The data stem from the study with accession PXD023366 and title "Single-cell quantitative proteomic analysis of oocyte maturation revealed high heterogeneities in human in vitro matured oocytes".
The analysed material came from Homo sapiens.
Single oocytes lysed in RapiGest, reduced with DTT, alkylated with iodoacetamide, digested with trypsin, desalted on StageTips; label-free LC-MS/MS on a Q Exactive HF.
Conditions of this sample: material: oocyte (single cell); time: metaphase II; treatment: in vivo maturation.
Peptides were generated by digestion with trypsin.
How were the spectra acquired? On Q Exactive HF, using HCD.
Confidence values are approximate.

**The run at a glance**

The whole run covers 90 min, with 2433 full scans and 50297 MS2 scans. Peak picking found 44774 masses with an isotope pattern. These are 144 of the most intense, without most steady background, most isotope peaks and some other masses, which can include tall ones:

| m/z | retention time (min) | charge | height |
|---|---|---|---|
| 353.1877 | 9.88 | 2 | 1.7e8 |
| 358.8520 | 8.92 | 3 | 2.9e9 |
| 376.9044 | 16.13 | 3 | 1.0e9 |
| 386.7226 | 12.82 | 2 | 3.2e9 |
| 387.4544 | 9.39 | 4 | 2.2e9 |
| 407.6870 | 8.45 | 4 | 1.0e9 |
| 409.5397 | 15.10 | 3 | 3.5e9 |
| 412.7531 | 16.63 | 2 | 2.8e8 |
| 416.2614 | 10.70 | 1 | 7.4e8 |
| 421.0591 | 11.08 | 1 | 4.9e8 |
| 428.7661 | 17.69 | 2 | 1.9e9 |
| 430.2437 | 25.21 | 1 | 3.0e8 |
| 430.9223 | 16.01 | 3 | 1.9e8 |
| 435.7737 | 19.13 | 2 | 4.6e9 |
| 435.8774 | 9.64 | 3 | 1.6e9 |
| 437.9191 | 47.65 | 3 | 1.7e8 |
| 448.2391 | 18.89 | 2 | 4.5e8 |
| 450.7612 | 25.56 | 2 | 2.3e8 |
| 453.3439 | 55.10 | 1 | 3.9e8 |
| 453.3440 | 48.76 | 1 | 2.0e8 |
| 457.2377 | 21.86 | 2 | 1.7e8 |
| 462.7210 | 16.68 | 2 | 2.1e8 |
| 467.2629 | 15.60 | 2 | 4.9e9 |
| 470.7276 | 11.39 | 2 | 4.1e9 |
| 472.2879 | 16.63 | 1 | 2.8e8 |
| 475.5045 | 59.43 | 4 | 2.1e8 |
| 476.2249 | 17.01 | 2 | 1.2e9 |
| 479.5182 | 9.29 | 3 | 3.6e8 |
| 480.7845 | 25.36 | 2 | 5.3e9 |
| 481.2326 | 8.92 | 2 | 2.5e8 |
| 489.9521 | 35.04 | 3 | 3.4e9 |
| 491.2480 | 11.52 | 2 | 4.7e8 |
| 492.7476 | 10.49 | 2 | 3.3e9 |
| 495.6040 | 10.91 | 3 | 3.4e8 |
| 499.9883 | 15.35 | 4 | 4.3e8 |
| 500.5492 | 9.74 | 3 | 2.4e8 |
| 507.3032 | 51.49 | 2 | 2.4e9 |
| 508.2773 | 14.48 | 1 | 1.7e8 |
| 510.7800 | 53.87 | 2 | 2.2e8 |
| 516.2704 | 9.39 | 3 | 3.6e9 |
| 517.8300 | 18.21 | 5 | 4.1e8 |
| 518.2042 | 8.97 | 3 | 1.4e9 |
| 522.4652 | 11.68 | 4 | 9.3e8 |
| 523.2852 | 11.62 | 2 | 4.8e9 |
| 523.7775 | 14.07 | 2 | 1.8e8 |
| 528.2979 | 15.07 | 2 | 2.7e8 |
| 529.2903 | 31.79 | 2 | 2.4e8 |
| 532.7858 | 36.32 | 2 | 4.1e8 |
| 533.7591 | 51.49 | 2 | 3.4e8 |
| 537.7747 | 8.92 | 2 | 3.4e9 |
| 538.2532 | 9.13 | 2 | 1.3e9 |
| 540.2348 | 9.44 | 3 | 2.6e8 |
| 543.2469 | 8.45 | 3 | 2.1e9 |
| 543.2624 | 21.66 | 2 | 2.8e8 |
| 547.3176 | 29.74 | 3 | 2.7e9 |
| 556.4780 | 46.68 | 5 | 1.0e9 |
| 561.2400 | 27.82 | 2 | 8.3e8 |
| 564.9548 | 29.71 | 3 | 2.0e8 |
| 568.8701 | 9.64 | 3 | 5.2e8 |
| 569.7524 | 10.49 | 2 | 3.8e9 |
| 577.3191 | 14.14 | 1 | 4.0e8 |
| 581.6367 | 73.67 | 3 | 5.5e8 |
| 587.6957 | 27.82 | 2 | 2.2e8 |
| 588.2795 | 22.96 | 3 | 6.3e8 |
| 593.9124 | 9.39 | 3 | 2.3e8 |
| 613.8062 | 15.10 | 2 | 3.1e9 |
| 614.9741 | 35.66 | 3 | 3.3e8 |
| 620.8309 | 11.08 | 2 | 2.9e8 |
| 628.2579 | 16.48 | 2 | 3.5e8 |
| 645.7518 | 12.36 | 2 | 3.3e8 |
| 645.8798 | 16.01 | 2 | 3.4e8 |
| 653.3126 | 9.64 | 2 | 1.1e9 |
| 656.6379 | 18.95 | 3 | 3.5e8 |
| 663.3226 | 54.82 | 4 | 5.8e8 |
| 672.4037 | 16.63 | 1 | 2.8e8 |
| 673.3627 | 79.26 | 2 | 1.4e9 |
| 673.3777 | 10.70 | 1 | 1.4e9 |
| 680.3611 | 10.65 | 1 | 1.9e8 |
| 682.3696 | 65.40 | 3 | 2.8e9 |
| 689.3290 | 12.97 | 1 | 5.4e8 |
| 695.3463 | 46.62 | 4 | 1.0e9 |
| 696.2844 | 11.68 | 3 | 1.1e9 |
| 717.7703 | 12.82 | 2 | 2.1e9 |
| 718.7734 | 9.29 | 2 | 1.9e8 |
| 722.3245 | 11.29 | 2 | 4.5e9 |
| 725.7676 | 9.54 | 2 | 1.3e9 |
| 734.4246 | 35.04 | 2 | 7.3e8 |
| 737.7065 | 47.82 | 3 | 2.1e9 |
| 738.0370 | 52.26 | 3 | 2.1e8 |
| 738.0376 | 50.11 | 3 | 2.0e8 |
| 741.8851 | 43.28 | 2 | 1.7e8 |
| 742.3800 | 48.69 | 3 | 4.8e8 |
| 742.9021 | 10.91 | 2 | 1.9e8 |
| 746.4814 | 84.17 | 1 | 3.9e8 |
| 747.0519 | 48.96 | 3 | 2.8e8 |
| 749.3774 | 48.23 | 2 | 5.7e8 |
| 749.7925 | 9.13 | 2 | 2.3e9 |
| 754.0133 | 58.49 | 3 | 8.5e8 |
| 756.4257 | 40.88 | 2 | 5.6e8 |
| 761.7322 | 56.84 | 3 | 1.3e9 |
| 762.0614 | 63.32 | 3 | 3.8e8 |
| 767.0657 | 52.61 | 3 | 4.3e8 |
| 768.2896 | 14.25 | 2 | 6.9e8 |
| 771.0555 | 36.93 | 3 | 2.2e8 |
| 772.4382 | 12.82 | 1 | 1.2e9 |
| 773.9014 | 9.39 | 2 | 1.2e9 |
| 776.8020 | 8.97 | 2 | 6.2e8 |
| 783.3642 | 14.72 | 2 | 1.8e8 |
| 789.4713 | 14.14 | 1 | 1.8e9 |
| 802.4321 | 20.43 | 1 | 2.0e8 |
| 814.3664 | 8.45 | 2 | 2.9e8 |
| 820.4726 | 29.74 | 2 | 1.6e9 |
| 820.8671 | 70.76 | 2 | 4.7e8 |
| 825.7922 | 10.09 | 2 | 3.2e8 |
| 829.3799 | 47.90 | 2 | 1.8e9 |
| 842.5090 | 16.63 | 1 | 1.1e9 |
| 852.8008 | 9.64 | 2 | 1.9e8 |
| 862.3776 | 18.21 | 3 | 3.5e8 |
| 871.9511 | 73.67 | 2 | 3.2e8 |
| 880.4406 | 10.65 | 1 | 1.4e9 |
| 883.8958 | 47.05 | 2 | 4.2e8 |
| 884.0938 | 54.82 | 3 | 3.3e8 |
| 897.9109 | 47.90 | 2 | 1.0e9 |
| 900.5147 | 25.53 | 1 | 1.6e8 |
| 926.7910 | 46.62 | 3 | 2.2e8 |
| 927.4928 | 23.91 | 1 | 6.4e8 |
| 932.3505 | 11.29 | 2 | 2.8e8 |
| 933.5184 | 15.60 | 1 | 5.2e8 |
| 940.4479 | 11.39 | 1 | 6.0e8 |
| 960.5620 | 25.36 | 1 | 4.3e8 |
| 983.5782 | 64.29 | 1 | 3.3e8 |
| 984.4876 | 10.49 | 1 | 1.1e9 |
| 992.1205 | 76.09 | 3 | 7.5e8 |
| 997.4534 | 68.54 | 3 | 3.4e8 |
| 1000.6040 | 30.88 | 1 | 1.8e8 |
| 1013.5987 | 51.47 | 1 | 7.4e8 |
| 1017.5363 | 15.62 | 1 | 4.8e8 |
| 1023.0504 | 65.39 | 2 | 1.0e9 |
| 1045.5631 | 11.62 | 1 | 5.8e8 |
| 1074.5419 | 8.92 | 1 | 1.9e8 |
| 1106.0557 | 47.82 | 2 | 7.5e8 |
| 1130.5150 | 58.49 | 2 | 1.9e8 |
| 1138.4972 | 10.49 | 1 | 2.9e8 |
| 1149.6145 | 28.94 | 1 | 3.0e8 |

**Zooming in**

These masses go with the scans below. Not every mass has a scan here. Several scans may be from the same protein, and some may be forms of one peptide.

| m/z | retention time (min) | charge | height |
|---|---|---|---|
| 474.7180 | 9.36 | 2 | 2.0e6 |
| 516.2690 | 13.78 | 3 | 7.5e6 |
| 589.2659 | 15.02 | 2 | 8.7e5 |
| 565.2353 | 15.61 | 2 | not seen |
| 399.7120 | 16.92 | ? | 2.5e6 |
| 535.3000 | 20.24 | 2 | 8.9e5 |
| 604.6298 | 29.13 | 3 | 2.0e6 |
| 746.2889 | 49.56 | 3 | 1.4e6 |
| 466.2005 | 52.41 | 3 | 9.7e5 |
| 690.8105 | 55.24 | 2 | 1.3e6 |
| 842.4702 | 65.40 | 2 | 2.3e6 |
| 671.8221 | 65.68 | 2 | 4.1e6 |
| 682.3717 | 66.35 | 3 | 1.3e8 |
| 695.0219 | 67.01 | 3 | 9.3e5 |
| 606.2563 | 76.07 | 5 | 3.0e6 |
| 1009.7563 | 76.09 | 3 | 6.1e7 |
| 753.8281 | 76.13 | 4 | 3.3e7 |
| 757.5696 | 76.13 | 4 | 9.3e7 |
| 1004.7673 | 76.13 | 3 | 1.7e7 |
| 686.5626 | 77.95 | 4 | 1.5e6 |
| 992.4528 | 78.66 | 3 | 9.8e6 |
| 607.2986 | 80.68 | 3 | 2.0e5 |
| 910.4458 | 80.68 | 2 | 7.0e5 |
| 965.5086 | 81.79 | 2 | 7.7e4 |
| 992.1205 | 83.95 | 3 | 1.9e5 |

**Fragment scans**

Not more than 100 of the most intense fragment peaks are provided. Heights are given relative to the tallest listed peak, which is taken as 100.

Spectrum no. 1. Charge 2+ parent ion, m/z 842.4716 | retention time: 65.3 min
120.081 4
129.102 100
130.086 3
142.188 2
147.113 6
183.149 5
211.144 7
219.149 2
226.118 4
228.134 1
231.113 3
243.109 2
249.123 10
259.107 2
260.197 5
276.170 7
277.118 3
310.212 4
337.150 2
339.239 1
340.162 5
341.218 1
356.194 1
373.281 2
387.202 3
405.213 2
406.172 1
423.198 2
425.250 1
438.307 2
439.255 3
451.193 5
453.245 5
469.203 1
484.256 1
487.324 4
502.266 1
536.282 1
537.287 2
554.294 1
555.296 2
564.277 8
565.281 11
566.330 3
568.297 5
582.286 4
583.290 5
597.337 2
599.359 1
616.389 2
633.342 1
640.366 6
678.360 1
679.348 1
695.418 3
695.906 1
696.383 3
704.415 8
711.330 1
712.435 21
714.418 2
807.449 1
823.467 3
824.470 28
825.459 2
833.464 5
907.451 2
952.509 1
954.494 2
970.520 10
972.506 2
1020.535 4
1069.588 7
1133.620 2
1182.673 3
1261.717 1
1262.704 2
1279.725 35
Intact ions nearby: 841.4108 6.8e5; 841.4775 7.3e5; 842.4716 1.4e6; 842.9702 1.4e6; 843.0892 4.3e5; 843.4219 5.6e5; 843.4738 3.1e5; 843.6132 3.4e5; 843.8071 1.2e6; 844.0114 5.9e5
Assignment: EFKPLVEEPQNLIK, probability 0.99
Annotation: 147.113 y1, 260.197 y2, 373.281 y3, 487.324 y4, 712.435 y6, 970.520 y8, 1069.588 y9, 1182.673 y10, 1279.725 y11, 640.366 y11++, 704.415 y12++, 277.118 b2, 405.213 b3, 502.266 b4, 714.418 b6, 972.506 b8, 129.102 y1-H2O, 130.086 y1-NH3, 823.467 y7-H2O, 952.509 y8-H2O, 1261.717 y11-H2O, 1262.704 y11-NH3, 695.906 y12-NH3++, 259.107 b2-H2O, 387.202 b3-H2O, 484.256 b4-H2O, 597.337 b5-H2O, 954.494 b8-H2O, 249.123 a2, 833.464 prec-H2O++, 310.212 int. PLV, 339.239 int. KPL, 340.162 int. PQN, 341.218 int. NLI, 356.194 int. QNL, 438.307 int. KPLV, 439.255 int. PLVE, 453.245 int. PQNL, 469.203 int. EPQN, 566.330 int. PQNLI, 568.297 int. PLVEE, 120.081 Imm-F

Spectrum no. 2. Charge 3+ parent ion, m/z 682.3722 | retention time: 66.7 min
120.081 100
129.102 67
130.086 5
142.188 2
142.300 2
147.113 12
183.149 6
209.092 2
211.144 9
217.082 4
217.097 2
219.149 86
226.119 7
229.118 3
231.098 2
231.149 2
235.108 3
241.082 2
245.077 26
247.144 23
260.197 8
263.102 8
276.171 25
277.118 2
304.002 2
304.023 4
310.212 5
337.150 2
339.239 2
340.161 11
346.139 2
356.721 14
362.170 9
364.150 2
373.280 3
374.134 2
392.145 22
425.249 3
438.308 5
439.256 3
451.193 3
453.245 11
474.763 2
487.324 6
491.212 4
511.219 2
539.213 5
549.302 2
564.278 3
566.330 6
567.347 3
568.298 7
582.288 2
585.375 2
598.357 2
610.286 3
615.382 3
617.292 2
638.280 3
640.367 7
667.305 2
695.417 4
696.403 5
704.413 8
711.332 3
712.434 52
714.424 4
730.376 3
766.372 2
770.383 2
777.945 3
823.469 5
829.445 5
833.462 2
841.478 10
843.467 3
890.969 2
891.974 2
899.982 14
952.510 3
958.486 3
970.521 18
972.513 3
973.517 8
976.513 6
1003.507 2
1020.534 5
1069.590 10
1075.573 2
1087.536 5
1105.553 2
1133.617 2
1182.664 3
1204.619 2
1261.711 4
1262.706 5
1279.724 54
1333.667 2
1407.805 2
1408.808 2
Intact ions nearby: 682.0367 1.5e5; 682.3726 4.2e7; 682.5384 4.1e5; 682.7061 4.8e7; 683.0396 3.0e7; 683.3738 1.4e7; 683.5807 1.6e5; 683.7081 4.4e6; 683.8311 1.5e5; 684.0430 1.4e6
Against scan 1, the neutral mass is about 361.17 Da heavier. The peaks in common include scan 1's y4, y6, y8, y9, y10, y11, y11++ and y12++. Shifted by that mass: scan 1's b2 to 638.280 (b5 here), b3 to 766.372 (b6 here), b6 to 1075.573 (b9 here), b8 to 1333.667 (b11 here).
Assignment: VFDEFKPLVEEPQNLIK, probability 0.99
Annotation: 147.113 y1, 260.197 y2, 373.280 y3, 487.324 y4, 615.382 y5, 712.434 y6, 356.721 y6++, 841.478 y7, 970.521 y8, 1069.590 y9, 1182.664 y10, 1279.724 y11, 640.367 y11++, 704.413 y12++, 777.945 y13++, 899.982 y15++, 973.517 y16++, 247.144 b2, 362.170 b3, 491.212 b4, 638.280 b5, 766.372 b6, 976.513 b8, 1075.573 b9, 1204.619 b10, 1333.667 b11, 129.102 y1-H2O, 130.086 y1-NH3, 598.357 y5-NH3, 823.469 y7-H2O, 952.510 y8-H2O, 1261.711 y11-H2O, 1262.706 y11-NH3, 833.462 y14-H2O++, 890.969 y15-H2O++, 219.149 a2, 610.286 a5, 183.149 int. PL-CO, 211.144 int. PL, 217.082 int. DE-CO, 226.119 int. PQ, 229.118 int. VE, 235.108 int. FD-CO, 245.077 int. DE, 263.102 int. FD, 276.171 int. FK, 277.118 int. EF, 310.212 int. PLV, 339.239 int. KPL, 340.161 int. PQN, 374.134 int. FDE-H2O, 392.145 int. FDE, 438.308 int. KPLV, 439.256 int. PLVE, 453.245 int. PQNL, 539.213 int. FDEF, 566.330 int. PQNLI, 568.298 int. PLVEE, 120.081 Imm-F

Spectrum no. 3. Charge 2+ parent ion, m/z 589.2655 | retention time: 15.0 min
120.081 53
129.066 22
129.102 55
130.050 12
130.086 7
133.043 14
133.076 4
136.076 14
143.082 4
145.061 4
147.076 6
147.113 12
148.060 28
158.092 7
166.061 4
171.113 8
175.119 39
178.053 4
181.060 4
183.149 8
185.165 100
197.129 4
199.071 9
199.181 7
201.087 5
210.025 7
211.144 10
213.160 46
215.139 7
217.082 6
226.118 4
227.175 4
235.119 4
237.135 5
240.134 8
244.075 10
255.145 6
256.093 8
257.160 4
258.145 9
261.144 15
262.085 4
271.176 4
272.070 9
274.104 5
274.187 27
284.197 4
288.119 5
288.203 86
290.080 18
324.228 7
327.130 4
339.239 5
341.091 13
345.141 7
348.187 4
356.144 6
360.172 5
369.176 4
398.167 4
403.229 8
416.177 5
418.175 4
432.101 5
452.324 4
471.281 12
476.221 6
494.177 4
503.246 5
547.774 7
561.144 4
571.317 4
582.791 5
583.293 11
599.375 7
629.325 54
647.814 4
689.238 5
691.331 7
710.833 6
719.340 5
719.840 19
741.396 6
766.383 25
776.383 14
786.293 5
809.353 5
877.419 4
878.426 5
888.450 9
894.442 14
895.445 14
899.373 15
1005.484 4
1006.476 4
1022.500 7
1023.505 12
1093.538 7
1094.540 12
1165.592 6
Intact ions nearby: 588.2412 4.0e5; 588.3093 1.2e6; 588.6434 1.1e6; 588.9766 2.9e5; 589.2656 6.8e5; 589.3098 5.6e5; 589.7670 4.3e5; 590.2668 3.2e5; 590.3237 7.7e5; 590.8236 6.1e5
Assignment: EC[Carbamidomethyl]C[Carbamidomethyl]EKPLLE, probability 0.80
Annotation: 148.060 y1, 261.144 y2, 471.281 y4, 599.375 y5, 888.450 y7, 290.080 b2, 130.050 y1-H2O, 272.070 b2-H2O, 432.101 b3-H2O, 561.144 b4-H2O, 689.238 b5-H2O, 786.293 b6-H2O, 899.373 b7-H2O, 262.085 a2, 133.043 Imm-C(cam)

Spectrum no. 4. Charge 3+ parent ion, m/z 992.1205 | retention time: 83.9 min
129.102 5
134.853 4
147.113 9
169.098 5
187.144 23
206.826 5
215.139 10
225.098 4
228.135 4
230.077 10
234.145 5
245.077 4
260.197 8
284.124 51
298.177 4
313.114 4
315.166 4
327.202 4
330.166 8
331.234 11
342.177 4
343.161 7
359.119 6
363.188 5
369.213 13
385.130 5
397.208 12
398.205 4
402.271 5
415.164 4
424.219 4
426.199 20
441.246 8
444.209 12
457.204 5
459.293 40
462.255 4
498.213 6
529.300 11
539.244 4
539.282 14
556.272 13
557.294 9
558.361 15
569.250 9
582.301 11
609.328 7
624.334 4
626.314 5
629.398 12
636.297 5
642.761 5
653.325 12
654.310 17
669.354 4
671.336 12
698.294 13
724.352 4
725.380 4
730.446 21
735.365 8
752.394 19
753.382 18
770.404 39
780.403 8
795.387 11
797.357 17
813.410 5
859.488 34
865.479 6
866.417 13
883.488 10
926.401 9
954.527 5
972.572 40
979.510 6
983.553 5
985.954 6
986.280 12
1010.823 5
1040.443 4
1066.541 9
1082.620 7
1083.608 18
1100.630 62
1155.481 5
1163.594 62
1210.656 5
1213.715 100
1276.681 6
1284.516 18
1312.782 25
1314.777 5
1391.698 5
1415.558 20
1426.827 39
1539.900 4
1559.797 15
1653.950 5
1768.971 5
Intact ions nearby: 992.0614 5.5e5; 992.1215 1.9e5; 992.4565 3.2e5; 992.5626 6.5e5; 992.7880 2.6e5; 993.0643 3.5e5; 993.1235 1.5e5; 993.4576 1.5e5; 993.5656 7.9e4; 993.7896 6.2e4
Assignment: SHC[Carbamidomethyl]IAEVENDEMPADLPSLAADFVESK, probability 0.99
Annotation: 147.113 y1, 234.145 y2, 363.188 y3, 462.255 y4, 609.328 y5, 724.352 y6, 795.387 y7, 979.510 y9, 1066.541 y10, 1163.594 y11, 582.301 y11++, 1276.681 y12, 1391.698 y13, 1559.797 y15, 780.403 y15++, 225.098 b2, 385.130 b3, 498.213 b4, 569.250 b5, 698.294 b6, 797.357 b7, 926.401 b8, 1040.443 b9, 1155.481 b10, 1284.516 b11, 642.761 b11++, 1415.558 b12, 129.102 y1-H2O, 284.124 int. PAD, 298.177 int. LPS, 343.161 int. VEN, 359.119 int. END, 369.213 int. PSLA, 397.208 int. PADL, 415.164 int. MPAD

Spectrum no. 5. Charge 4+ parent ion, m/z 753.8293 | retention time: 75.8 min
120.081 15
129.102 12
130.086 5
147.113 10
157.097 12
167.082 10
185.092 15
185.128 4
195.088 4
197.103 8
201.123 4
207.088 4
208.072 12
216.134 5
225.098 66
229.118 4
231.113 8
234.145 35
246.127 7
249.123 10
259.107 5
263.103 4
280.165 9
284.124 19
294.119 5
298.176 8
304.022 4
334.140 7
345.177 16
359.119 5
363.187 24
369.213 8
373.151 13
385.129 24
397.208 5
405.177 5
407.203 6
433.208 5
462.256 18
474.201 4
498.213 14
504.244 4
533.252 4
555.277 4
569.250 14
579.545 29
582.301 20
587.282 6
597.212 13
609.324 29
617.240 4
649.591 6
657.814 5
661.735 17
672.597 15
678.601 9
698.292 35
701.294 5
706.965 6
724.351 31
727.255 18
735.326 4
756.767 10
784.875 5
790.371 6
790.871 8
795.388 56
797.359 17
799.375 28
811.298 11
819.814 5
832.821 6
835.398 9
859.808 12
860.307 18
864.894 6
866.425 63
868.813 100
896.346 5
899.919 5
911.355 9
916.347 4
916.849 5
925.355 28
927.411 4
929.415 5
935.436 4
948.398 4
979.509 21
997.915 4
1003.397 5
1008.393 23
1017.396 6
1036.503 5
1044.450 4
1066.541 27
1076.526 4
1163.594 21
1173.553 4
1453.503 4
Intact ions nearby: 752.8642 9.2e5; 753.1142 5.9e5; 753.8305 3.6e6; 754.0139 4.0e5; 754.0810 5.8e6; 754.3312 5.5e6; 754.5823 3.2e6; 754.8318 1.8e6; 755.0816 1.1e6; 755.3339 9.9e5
Against scan 4, this peptide measures about 37.95 Da heavier. Shared peaks include scan 4's y4, y5, y6, y7, y9, y10, y11 and y11++. Shifted by that mass, divided by the ion's charge: scan 4's b11++ to 661.735, b12 to 1453.503.
Assignment: SHC[Carbamidomethyl]IAEVENDEMPADLPSLAADFVESK with a calcium ion in place of two protons (+37.947 Da) (unlocalised), probability 0.90
Annotation: 147.113 y1, 234.145 y2, 363.187 y3, 462.256 y4, 609.324 y5, 724.351 y6, 795.388 y7, 866.425 y8, 979.509 y9, 1066.541 y10, 1163.594 y11, 582.301 y11++, 225.098 b2, 385.129 b3, 498.213 b4, 569.250 b5, 698.292 b6, 797.359 b7, 597.212 b10++, 661.735 b11++, 1453.503 b12, 727.255 b12++, 811.298 b14++, 868.813 b15++, 925.355 b16++, 1017.396 b18++, 129.102 y1-H2O, 130.086 y1-NH3, 216.134 y2-H2O, 345.177 y3-H2O, 207.088 b2-H2O, 859.808 b15-H2O++, 860.307 b15-NH3++, 916.347 b16-H2O++, 916.849 b16-NH3++, 1008.393 b18-H2O++, 197.103 a2, 157.097 int. PS-CO, 167.082 int. PS-H2O, 185.092 int. PS, 185.128 int. IA, 201.123 int. SL, 229.118 int. EV, 263.103 int. DF, 280.165 int. LPS-H2O, 284.124 int. PAD, 298.176 int. LPS, 334.140 int. ADF, 369.213 int. PSLA, 397.208 int. PADL, 405.177 int. AADF, 433.208 int. ADFV, 474.201 int. C[Carbamidomethyl]IAE, 555.277 int. PSLAAD, 120.081 Imm-F

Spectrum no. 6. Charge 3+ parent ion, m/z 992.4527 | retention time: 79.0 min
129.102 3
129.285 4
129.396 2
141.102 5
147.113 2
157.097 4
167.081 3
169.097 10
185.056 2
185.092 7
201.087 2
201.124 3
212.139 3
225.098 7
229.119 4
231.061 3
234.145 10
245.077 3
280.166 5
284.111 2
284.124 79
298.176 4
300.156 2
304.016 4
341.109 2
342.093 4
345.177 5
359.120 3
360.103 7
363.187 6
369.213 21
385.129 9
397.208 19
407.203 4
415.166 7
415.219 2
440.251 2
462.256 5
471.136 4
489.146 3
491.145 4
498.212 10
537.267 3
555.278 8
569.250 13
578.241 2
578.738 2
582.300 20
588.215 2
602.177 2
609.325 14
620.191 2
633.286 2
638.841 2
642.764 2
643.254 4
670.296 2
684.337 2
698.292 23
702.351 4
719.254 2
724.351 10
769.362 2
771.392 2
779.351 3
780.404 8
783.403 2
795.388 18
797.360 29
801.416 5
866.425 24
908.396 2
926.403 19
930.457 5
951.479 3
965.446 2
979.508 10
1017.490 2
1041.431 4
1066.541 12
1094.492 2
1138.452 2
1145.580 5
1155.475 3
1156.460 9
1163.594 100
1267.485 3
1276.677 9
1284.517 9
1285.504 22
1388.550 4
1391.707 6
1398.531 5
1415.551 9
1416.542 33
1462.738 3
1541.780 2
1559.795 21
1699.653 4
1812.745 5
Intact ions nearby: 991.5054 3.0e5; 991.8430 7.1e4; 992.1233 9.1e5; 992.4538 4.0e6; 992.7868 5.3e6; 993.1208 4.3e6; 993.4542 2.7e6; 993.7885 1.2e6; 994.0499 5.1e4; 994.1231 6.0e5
Relative to scan 4, the neutral mass is about 1.00 Da heavier. The peaks in common include scan 4's y9, y10, y11, y11++, y12, y13, y15 and y15++. Shifted by that mass, divided by the ion's charge: scan 4's b9 to 1041.431, b10 to 1156.460, b11 to 1285.504, b11++ to 643.254, b12 to 1416.542.
Assignment: SHC[Carbamidomethyl]IAEVEN[Deamidated]DEMPADLPSLAADFVESK, probability 0.99
Annotation: 147.113 y1, 234.145 y2, 363.187 y3, 462.256 y4, 609.325 y5, 724.351 y6, 795.388 y7, 866.425 y8, 979.508 y9, 1066.541 y10, 1163.594 y11, 582.300 y11++, 1276.677 y12, 638.841 y12++, 1391.707 y13, 1462.738 y14, 1559.795 y15, 780.404 y15++, 225.098 b2, 385.129 b3, 498.212 b4, 569.250 b5, 698.292 b6, 797.360 b7, 926.403 b8, 1041.431 b9, 1156.460 b10, 578.738 b10++, 1285.504 b11, 643.254 b11++, 1416.542 b12, 1699.653 b15, 1812.745 b16, 129.102 y1-H2O, 345.177 y3-H2O, 1145.580 y11-H2O, 1541.780 y15-H2O, 771.392 y15-H2O++, 779.351 b7-H2O, 908.396 b8-H2O, 1138.452 b10-H2O, 1267.485 b11-H2O, 1398.531 b12-H2O, 670.296 a6, 769.362 a7, 1388.550 a12, 141.102 int. PA-CO, 157.097 int. PS-CO, 167.081 int. PS-H2O, 169.097 int. PA, 185.092 int. PS, 201.087 int. AE, 201.124 int. SL, 229.119 int. EV, 231.061 int. N[Deamidated]D, 245.077 int. EN[Deamidated], 280.166 int. LPS-H2O, 284.124 int. PAD, 298.176 int. LPS, 300.156 int. AEV, 342.093 int. EN[Deamidated]D-H2O, 360.103 int. EN[Deamidated]D, 369.213 int. PSLA, 397.208 int. PADL, 415.166 int. MPAD, 440.251 int. PSLAA, 489.146 int. EN[Deamidated]DE, 491.145 int. N[Deamidated]DEM, 555.278 int. PSLAAD

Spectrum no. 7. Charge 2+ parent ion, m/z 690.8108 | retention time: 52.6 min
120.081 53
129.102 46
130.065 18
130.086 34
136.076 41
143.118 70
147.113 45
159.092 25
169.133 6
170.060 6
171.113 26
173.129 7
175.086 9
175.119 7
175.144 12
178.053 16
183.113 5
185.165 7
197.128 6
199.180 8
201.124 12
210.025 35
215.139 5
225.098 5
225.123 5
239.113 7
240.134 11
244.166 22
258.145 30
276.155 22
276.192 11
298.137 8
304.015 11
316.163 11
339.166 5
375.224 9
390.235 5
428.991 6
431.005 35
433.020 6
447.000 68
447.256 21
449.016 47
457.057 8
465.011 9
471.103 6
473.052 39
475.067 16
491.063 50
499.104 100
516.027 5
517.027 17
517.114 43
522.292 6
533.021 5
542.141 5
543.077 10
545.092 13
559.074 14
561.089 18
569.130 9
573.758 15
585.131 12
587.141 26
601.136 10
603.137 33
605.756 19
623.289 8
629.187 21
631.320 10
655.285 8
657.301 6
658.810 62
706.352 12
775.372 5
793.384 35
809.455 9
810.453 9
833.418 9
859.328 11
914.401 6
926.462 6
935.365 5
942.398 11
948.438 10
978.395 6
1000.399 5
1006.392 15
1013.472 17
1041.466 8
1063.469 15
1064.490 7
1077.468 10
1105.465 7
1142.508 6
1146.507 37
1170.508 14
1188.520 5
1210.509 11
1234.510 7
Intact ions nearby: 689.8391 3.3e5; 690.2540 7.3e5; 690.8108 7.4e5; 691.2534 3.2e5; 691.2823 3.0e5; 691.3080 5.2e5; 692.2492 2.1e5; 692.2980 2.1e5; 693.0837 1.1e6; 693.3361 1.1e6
Assignment: no reliable match

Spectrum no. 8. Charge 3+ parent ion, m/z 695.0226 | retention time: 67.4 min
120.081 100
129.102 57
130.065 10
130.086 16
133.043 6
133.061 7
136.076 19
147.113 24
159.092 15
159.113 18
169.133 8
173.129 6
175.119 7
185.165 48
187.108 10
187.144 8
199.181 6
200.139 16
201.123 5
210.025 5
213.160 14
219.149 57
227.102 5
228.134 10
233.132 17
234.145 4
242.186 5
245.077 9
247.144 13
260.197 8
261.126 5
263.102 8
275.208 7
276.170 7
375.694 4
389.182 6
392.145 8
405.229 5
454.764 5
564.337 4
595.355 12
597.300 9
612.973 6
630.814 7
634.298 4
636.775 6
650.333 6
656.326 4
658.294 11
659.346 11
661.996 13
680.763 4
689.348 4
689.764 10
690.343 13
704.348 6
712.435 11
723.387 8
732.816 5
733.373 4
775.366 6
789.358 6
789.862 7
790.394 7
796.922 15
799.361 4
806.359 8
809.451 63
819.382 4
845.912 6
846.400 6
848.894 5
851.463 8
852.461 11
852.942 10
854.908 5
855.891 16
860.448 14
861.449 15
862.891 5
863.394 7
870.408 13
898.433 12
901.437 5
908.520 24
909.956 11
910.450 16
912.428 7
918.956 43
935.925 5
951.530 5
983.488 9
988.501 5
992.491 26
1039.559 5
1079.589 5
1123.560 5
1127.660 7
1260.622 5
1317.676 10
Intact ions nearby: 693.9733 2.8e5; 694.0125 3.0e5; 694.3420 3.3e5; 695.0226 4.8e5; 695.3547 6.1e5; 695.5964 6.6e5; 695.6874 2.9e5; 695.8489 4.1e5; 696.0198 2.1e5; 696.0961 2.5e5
Compared with scan 2, the neutral mass is about 37.95 Da heavier. Recurring here: scan 2's b2, y1, y2 and y6. Shifted by that mass, divided by the ion's charge: scan 2's y11 to 1317.676, y11++ to 659.346, y12++ to 723.387, y13++ to 796.922, y15++ to 918.956.
Assignment: VFDEFKPLVEEPQNLIK plus a potassium ion in place of a proton (+37.956 Da), site not determined, probability 0.90
Annotation: 147.113 y1, 260.197 y2, 187.144 y3++, 712.435 y6, 1317.676 y11, 659.346 y11++, 723.387 y12++, 796.922 y13++, 861.449 y14++, 918.956 y15++, 612.973 y15+++, 992.491 y16++, 661.996 y16+++, 247.144 b2, 855.891 b14++, 912.428 b15++, 129.102 y1-H2O, 130.086 y1-NH3, 242.186 y2-H2O, 650.333 y11-H2O++, 852.942 y14-NH3++, 909.956 y15-H2O++, 910.450 y15-NH3++, 983.488 y16-H2O++, 846.400 b7-NH3, 789.862 b13-H2O++, 219.149 a2, 689.348 prec-NH3+++, 392.145 int. FDE, 120.081 Imm-F

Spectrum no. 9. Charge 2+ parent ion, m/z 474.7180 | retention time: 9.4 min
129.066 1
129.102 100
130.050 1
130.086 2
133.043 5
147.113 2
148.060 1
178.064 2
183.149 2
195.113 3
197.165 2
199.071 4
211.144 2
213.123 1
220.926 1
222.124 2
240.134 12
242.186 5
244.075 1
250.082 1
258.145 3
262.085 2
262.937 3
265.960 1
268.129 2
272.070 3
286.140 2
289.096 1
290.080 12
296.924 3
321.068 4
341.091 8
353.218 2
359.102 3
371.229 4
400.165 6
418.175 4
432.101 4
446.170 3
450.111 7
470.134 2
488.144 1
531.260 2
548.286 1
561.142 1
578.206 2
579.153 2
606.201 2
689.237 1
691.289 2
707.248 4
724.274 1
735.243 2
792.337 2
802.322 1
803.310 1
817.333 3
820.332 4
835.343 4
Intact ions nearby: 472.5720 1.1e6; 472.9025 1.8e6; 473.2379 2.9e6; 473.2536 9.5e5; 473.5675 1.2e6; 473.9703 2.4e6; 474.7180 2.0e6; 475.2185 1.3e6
Assignment: IKEC[Carbamidomethyl]C[Carbamidomethyl]E[Dehydrated]K, probability 0.45; alternatively LKEC[Carbamidomethyl]C[Carbamidomethyl]E[Dehydrated]K, probability 0.45
Annotation for the leading candidate: 147.113 y1, 258.145 y2, 418.175 y3, 578.206 y4, 707.248 y5, 835.343 y6, 242.186 b2, 371.229 b3, 531.260 b4, 691.289 b5, 802.322 b6, 129.102 y1-H2O, 130.086 y1-NH3, 240.134 y2-H2O, 400.165 y3-H2O, 689.237 y5-H2O, 817.333 y6-H2O, 353.218 b3-H2O, 432.101 int. C[Carbamidomethyl]C[Carbamidomethyl]E[Dehydrated], 450.111 int. EC[Carbamidomethyl]C[Carbamidomethyl], 561.142 int. EC[Carbamidomethyl]C[Carbamidomethyl]E[Dehydrated], 133.043 Imm-C(cam)

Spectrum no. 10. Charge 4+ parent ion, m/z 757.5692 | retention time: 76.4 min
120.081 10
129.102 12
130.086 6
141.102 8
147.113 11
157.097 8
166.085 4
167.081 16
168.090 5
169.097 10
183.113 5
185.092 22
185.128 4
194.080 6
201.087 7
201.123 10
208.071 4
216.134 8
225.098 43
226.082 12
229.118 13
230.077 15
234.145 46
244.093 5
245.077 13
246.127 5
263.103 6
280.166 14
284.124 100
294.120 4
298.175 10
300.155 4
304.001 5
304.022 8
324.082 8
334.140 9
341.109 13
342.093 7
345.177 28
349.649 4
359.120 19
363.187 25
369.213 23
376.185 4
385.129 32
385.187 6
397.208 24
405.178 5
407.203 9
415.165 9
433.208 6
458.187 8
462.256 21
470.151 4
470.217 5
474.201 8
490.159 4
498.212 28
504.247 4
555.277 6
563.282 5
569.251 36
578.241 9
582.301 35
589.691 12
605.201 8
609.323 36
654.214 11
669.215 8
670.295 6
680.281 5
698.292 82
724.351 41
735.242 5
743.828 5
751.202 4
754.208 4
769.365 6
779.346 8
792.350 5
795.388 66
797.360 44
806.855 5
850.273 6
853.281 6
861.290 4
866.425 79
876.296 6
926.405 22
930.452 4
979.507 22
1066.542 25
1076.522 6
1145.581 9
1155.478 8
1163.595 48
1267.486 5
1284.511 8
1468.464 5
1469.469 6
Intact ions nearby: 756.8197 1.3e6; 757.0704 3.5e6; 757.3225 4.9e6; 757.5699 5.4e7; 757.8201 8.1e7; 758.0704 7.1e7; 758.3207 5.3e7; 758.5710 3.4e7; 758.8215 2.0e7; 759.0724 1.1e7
Against scan 4, the neutral mass is about 52.91 Da heavier. Shared peaks include that scan's y4, y5, y6, y7, y9, y10, y11 and y11++. Shifted by that mass, divided by the ion's charge: scan 4's b11++ to 669.215, b12 to 1468.464.
Assignment: SHC[Carbamidomethyl]IAEVENDEMPADLPSLAADFVESK and an iron(III) ion in place of three protons (+52.911 Da), position not fixed by the fragments, probability 0.90
Annotation: 147.113 y1, 234.145 y2, 363.187 y3, 462.256 y4, 609.323 y5, 724.351 y6, 795.388 y7, 866.425 y8, 979.507 y9, 1066.542 y10, 1163.595 y11, 582.301 y11++, 225.098 b2, 385.129 b3, 498.212 b4, 569.251 b5, 698.292 b6, 349.649 b6++, 797.360 b7, 926.405 b8, 1155.478 b10, 578.241 b10++, 669.215 b11++, 1468.464 b12, 876.296 b15++, 129.102 y1-H2O, 130.086 y1-NH3, 216.134 y2-H2O, 345.177 y3-H2O, 1145.581 y11-H2O, 680.281 b6-H2O, 779.346 b7-H2O, 470.217 a4, 670.295 a6, 769.365 a7, 141.102 int. PA-CO, 157.097 int. PS-CO, 167.081 int. PS-H2O, 169.097 int. PA, 183.113 int. SL-H2O, 185.092 int. PS, 185.128 int. IA, 201.087 int. AE, 201.123 int. SL, 226.082 int. EN-H2O, 229.118 int. EV, 230.077 int. ND, 244.093 int. EN, 263.103 int. DF, 280.166 int. LPS-H2O, 284.124 int. PAD, 298.175 int. LPS, 300.155 int. AEV, 334.140 int. ADF, 341.109 int. END-H2O, 359.120 int. END, 369.213 int. PSLA, 376.185 int. FVE, 397.208 int. PADL, 405.178 int. AADF, 415.165 int. MPAD, 433.208 int. ADFV, 458.187 int. VEND, 474.201 int. C[Carbamidomethyl]IAE, 555.277 int. PSLAAD, 120.081 Imm-F, 1469.469 b12 iso1

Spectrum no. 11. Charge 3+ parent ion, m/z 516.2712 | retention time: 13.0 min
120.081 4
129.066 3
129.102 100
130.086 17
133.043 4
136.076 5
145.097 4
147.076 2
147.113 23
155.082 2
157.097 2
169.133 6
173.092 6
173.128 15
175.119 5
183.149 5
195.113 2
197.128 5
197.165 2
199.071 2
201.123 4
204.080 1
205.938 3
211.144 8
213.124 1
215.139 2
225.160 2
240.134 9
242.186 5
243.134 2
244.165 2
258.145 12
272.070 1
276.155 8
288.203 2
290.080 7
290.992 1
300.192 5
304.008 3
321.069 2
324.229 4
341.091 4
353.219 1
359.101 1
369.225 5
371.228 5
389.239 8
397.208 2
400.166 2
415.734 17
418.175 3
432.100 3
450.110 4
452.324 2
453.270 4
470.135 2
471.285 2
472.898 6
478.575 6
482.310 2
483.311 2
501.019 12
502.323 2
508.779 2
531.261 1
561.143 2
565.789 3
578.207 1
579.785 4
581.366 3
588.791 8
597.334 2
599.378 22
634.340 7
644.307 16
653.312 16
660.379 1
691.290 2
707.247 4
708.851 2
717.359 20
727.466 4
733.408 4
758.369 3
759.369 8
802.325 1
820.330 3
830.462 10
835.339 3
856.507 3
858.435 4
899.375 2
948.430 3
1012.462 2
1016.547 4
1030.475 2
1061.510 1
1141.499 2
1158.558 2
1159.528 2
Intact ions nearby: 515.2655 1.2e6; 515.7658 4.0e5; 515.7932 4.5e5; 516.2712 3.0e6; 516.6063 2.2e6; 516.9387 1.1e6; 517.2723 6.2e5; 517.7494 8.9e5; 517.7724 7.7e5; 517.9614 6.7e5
Assignment: LKEC[Carbamidomethyl]C[Carbamidomethyl]EKPLLEK, probability 0.99
Annotation: 147.113 y1, 276.155 y2, 389.239 y3, 502.323 y4, 599.378 y5, 300.192 y5++, 727.466 y6, 856.507 y7, 1016.547 y8, 508.779 y8++, 588.791 y9++, 653.312 y10++, 717.359 y11++, 478.575 y11+++, 242.186 b2, 371.228 b3, 531.261 b4, 691.290 b5, 820.330 b6, 948.430 b7, 1158.558 b9, 579.785 b9++, 129.102 y1-H2O, 130.086 y1-NH3, 258.145 y2-H2O, 581.366 y5-H2O, 644.307 y10-H2O++, 708.851 y11-NH3++, 225.160 b2-NH3, 353.219 b3-H2O, 802.325 b6-H2O, 324.229 int. PLL, 400.166 int. KEC[Carbamidomethyl]-H2O, 418.175 int. KEC[Carbamidomethyl], 432.100 int. EC[Carbamidomethyl]C[Carbamidomethyl]-H2O, 450.110 int. EC[Carbamidomethyl]C[Carbamidomethyl], 452.324 int. KPLL, 453.270 int. PLLE, 578.207 int. KEC[Carbamidomethyl]C[Carbamidomethyl], 133.043 Imm-C(cam)

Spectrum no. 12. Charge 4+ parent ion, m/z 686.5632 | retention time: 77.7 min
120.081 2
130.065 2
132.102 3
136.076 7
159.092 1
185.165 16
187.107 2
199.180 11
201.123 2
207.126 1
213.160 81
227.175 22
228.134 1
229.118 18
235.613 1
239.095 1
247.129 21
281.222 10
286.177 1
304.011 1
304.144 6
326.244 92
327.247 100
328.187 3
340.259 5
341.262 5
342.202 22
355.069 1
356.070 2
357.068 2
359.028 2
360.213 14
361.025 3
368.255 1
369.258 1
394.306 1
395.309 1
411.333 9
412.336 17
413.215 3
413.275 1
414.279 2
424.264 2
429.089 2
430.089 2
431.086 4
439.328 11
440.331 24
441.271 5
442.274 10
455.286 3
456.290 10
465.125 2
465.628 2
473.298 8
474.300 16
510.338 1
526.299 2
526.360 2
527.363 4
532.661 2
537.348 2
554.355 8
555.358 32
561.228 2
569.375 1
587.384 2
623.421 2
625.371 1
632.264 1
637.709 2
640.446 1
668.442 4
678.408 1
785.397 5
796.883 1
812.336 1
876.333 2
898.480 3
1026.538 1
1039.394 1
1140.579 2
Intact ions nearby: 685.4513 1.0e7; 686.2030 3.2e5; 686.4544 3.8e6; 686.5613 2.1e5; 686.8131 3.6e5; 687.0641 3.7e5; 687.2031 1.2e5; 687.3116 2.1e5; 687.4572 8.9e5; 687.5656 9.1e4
Assignment: RM[Oxidation]PC[Carbamidomethyl]AEDYLSVVLNQLC[Carbamidomethyl]VLHEK with an iron(III) ion in place of three protons (+52.911 Da) (unlocalised), probability 0.40
Annotation: 413.215 y3, 526.299 y4, 625.371 y5, 785.397 y6, 898.480 y7, 1026.538 y8, 1140.579 y9, 304.144 b2, 561.228 b4, 632.264 b5, 465.125 b7++, 637.709 b10-H2O++, 136.076 Imm-Y, 465.628 b7++ iso1

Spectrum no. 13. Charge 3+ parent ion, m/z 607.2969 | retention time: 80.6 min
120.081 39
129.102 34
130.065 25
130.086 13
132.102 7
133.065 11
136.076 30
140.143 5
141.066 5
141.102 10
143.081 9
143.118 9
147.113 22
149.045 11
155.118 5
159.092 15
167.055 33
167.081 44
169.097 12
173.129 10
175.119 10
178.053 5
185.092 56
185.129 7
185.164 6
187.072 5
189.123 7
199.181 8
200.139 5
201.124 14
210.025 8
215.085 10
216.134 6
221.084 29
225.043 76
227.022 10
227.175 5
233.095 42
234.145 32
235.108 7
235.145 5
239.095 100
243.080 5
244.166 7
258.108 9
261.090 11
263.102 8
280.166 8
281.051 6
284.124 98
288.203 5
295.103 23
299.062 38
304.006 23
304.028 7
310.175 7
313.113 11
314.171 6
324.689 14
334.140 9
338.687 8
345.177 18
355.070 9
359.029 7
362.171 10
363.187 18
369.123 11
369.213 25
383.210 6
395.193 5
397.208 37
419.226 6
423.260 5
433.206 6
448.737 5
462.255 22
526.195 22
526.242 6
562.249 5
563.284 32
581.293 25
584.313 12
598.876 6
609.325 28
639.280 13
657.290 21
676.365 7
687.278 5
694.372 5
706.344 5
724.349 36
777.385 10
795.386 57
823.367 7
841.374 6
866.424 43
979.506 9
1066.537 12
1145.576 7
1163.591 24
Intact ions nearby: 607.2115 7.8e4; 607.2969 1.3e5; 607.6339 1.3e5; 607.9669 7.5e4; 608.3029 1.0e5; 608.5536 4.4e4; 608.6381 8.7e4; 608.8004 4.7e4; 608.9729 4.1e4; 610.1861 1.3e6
Compared with scan 4, this peptide measures about 1154.47 Da lighter. The peaks in common include that scan's y3, y4, y5, y6, y7, y9, y10 and y11. Shifted by that mass: that scan's b12 to 261.090 (b2 here).
Assignment: EMPADLPSLAADFVESK, probability 0.99
Annotation: 147.113 y1, 234.145 y2, 363.187 y3, 462.255 y4, 609.325 y5, 724.349 y6, 795.386 y7, 866.424 y8, 979.506 y9, 1066.537 y10, 1163.591 y11, 261.090 b2, 657.290 b6, 841.374 b8, 129.102 y1-H2O, 130.086 y1-NH3, 216.134 y2-H2O, 345.177 y3-H2O, 706.344 y6-H2O, 1145.576 y11-H2O, 243.080 b2-H2O, 526.195 b5-H2O, 639.280 b6-H2O, 823.367 b8-H2O, 233.095 a2, 258.108 int. AAD, 284.124 int. PAD, 334.140 int. ADF, 362.171 int. DFV, 369.213 int. PSLA, 397.208 int. PADL, 433.206 int. ADFV, 581.293 int. PADLPS, 120.081 Imm-F

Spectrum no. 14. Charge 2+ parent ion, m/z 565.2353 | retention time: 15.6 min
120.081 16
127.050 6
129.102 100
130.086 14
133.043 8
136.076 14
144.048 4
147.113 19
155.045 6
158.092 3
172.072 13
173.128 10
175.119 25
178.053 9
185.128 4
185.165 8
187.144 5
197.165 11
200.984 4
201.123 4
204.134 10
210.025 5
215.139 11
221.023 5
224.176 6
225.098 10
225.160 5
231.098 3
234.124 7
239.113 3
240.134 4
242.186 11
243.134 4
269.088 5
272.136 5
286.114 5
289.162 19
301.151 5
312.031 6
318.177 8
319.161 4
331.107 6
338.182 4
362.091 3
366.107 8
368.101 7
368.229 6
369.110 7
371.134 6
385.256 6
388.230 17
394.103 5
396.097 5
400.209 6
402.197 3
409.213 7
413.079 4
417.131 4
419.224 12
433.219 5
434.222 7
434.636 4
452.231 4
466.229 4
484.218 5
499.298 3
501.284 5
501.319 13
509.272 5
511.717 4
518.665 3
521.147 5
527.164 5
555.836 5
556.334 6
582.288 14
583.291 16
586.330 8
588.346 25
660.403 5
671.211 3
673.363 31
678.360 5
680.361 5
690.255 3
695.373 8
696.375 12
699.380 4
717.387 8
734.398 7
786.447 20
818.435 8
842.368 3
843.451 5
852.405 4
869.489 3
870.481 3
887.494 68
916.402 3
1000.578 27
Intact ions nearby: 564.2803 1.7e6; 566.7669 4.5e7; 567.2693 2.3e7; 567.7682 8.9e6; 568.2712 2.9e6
Assignment: C[Trioxidation]C[Carbamidomethyl]TESLVNR, probability 0.40
Annotation: 175.119 y1, 289.162 y2, 388.230 y3, 501.319 y4, 588.346 y5, 717.387 y6, 818.435 y7, 312.031 b2, 413.079 b3, 158.092 y1-NH3, 272.136 y2-NH3, 699.380 y6-H2O, 133.043 Imm-C(cam)

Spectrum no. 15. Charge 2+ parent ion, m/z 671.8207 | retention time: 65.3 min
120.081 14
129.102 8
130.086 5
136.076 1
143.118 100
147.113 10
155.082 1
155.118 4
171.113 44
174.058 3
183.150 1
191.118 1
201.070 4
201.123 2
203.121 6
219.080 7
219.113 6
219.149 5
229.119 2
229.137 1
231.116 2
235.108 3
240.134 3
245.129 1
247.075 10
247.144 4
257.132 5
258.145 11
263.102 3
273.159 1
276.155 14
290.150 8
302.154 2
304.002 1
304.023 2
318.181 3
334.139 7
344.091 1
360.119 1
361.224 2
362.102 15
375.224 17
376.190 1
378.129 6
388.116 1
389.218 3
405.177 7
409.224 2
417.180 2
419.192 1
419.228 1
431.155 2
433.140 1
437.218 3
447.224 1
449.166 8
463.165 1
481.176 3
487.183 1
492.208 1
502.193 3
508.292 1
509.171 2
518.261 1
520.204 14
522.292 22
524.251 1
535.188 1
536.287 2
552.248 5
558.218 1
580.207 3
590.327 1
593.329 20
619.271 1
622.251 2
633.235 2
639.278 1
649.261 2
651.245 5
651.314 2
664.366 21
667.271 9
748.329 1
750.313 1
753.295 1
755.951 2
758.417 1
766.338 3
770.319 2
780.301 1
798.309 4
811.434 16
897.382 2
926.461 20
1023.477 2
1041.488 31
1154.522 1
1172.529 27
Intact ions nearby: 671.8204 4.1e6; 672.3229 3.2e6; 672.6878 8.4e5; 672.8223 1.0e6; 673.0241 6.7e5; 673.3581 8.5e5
Assignment: AVMDDFAAFVEK, probability 0.99
Annotation: 147.113 y1, 276.155 y2, 375.224 y3, 522.292 y4, 593.329 y5, 664.366 y6, 811.434 y7, 926.461 y8, 1041.488 y9, 1172.529 y10, 171.113 b2, 302.154 b3, 417.180 b4, 750.313 b7, 129.102 y1-H2O, 130.086 y1-NH3, 258.145 y2-H2O, 1023.477 y9-H2O, 1154.522 y10-H2O, 143.118 a2, 191.118 int. FA-CO, 201.123 int. VE-CO, 203.121 int. VM-CO, 219.080 int. MD-CO, 219.113 int. FA, 219.149 int. FV-CO, 229.119 int. VE, 231.116 int. VM, 235.108 int. DF-CO, 247.075 int. MD, 247.144 int. FV, 263.102 int. DF, 290.150 int. FAA, 318.181 int. AFV, 334.139 int. DFA, 362.102 int. MDD, 376.190 int. FVE, 378.129 int. DDF, 389.218 int. AAFV, 405.177 int. DFAA, 437.218 int. FAAF, 447.224 int. AFVE, 449.166 int. DDFA, 509.171 int. MDDF, 120.081 Imm-F

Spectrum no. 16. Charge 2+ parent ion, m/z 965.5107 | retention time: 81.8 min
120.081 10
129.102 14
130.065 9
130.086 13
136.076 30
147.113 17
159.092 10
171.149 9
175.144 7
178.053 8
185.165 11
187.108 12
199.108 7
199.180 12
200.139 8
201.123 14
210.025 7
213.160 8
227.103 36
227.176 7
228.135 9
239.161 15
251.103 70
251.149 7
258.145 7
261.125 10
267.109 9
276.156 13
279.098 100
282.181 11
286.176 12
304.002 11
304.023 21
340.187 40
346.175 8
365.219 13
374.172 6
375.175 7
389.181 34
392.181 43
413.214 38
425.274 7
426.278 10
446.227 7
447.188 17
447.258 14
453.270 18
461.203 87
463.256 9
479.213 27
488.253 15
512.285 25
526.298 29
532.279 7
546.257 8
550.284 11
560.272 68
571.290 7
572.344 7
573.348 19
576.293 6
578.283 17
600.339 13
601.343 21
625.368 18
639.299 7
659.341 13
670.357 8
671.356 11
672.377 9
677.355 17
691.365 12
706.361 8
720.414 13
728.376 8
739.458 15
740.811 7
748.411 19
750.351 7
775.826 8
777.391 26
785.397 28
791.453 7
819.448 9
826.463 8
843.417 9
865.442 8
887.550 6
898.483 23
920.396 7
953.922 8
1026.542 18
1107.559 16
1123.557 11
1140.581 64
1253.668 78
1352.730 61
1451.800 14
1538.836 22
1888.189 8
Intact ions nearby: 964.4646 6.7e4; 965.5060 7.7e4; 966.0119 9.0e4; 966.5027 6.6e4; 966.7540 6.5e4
Assignment: DYLSVVLNQLC[Carbamidomethyl]VLHEK, probability 0.99
Annotation: 147.113 y1, 276.156 y2, 413.214 y3, 526.298 y4, 625.368 y5, 785.397 y6, 898.483 y7, 1026.542 y8, 1140.581 y9, 1253.668 y10, 1352.730 y11, 1451.800 y12, 1538.836 y13, 826.463 y14++, 279.098 b2, 392.181 b3, 479.213 b4, 578.283 b5, 677.355 b6, 129.102 y1-H2O, 130.086 y1-NH3, 258.145 y2-H2O, 1123.557 y9-NH3, 374.172 b3-H2O, 461.203 b4-H2O, 560.272 b5-H2O, 659.341 b6-H2O, 251.103 a2, 550.284 a5, 185.165 int. VL-CO, 187.108 int. SV, 200.139 int. LN-CO, 201.123 int. LS, 213.160 int. VL, 228.135 int. LN, 251.149 int. LH, 267.109 int. HE, 286.176 int. SVV, 463.256 int. YLSV, 136.076 Imm-Y

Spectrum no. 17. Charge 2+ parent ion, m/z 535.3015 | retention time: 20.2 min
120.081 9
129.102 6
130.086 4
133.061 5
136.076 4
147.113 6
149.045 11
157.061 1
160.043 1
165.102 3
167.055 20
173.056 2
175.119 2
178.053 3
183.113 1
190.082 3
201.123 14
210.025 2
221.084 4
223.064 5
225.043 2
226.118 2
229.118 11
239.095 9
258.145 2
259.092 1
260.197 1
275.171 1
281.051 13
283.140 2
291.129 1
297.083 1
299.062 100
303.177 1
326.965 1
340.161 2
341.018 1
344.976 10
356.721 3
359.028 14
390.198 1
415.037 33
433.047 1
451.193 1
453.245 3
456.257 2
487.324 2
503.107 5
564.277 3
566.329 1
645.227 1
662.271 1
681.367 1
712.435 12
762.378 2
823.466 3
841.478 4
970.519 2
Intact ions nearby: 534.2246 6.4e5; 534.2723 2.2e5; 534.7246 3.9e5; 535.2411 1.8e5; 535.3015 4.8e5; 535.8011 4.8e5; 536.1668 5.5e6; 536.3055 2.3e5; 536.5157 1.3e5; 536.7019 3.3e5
Against scan 1, the neutral mass is about 614.34 Da lighter. Recurring here: that scan's y1, y2, y4, y6 and y8.
Assignment: VEEPQNLIK, probability 0.99
Annotation: 147.113 y1, 260.197 y2, 487.324 y4, 712.435 y6, 356.721 y6++, 841.478 y7, 970.519 y8, 229.118 b2, 129.102 y1-H2O, 130.086 y1-NH3, 823.466 y7-H2O, 201.123 a2

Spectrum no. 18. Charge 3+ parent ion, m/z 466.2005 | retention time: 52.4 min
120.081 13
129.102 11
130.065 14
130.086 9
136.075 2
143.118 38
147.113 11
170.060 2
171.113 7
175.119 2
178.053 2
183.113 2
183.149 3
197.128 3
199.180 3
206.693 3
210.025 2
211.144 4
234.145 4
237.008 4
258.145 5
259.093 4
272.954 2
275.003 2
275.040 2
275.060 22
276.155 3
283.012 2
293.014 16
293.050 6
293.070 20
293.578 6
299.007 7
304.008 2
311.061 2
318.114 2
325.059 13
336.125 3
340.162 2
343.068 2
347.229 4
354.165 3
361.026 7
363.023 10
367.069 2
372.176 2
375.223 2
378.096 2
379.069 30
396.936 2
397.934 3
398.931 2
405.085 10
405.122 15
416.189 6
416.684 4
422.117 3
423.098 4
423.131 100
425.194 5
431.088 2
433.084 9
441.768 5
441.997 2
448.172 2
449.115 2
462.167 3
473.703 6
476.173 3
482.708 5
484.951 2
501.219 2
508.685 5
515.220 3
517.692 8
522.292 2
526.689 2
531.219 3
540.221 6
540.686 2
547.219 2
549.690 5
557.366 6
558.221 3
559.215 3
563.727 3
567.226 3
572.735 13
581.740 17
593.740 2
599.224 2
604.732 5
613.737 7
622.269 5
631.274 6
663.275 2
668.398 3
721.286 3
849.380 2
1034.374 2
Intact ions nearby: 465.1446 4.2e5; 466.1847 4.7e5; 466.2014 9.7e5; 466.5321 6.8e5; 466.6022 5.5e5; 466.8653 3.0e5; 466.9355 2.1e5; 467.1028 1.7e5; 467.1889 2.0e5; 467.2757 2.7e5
Assignment: no peptide assigned

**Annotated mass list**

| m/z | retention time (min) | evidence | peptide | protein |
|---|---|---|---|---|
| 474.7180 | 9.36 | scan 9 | IKEC[Carbamidomethyl]C[Carbamidomethyl]E[Dehydrated]K (I or L uncertain) | ALB (or a close relative) |
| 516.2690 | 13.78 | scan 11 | LKEC[Carbamidomethyl]C[Carbamidomethyl]EKPLLEK | ALB |
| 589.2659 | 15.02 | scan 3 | EC[Carbamidomethyl]C[Carbamidomethyl]EKPLLE (uncertain) | ALB, if the peptide is right |
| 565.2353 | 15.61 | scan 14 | C[Trioxidation]C[Carbamidomethyl]TESLVNR (only a guess) | ALB, if the peptide is right |
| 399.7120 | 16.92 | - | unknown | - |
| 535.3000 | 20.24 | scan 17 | VEEPQNLIK | ALB |
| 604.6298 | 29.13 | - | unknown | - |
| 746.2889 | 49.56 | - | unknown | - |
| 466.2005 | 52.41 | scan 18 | unknown | - |
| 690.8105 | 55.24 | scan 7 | unknown | - |
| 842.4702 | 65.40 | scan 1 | EFKPLVEEPQNLIK | ALB |
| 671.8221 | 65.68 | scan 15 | AVMDDFAAFVEK | ALB |
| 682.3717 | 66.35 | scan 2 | VFDEFKPLVEEPQNLIK | ALB |
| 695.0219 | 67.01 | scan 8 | VFDEFKPLVEEPQNLIK plus a potassium ion in place of a proton (+37.956 Da), site not determined | ALB |
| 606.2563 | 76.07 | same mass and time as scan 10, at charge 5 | SHC[Carbamidomethyl]IAEVENDEMPADLPSLAADFVESK with an iron(III) ion in place of three protons (+52.911 Da); the site is not settled | ALB |
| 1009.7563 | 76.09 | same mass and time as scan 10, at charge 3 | SHC[Carbamidomethyl]IAEVENDEMPADLPSLAADFVESK and an iron(III) ion in place of three protons (+52.911 Da), position not fixed by the fragments | ALB |
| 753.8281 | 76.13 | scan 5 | SHC[Carbamidomethyl]IAEVENDEMPADLPSLAADFVESK plus a calcium ion in place of two protons (+37.947 Da), site not determined | ALB |
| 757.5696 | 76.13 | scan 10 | SHC[Carbamidomethyl]IAEVENDEMPADLPSLAADFVESK and an iron(III) ion in place of three protons (+52.911 Da), position not fixed by the fragments | ALB |
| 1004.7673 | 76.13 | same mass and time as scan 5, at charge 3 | SHC[Carbamidomethyl]IAEVENDEMPADLPSLAADFVESK with a calcium ion in place of two protons (+37.947 Da); the site is not settled | ALB |
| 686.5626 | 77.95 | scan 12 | RM[Oxidation]PC[Carbamidomethyl]AEDYLSVVLNQLC[Carbamidomethyl]VLHEK with an iron(III) ion in place of three protons (+52.911 Da); the site is not settled (only a guess) | ALB, if the peptide is right |
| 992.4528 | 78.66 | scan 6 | SHC[Carbamidomethyl]IAEVEN[Deamidated]DEMPADLPSLAADFVESK | ALB |
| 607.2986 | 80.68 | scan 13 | EMPADLPSLAADFVESK | ALB |
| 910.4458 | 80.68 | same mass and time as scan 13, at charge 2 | EMPADLPSLAADFVESK | ALB |
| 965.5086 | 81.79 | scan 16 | DYLSVVLNQLC[Carbamidomethyl]VLHEK | ALB |
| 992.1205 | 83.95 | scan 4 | SHC[Carbamidomethyl]IAEVENDEMPADLPSLAADFVESK | ALB |

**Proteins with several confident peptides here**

- Scans 1, 2, 4, 5, 6, 8, 9, 10, 11, 13, 15, 16 and 17: 9 peptides of Albumin (ALB, P02768). These scans cover residues 299-337, 397-413, 475-490 and 570-581 of its 609 residues. 1 of the peptides could also come from a close relative. Scans 3, 12 and 14 may belong here too.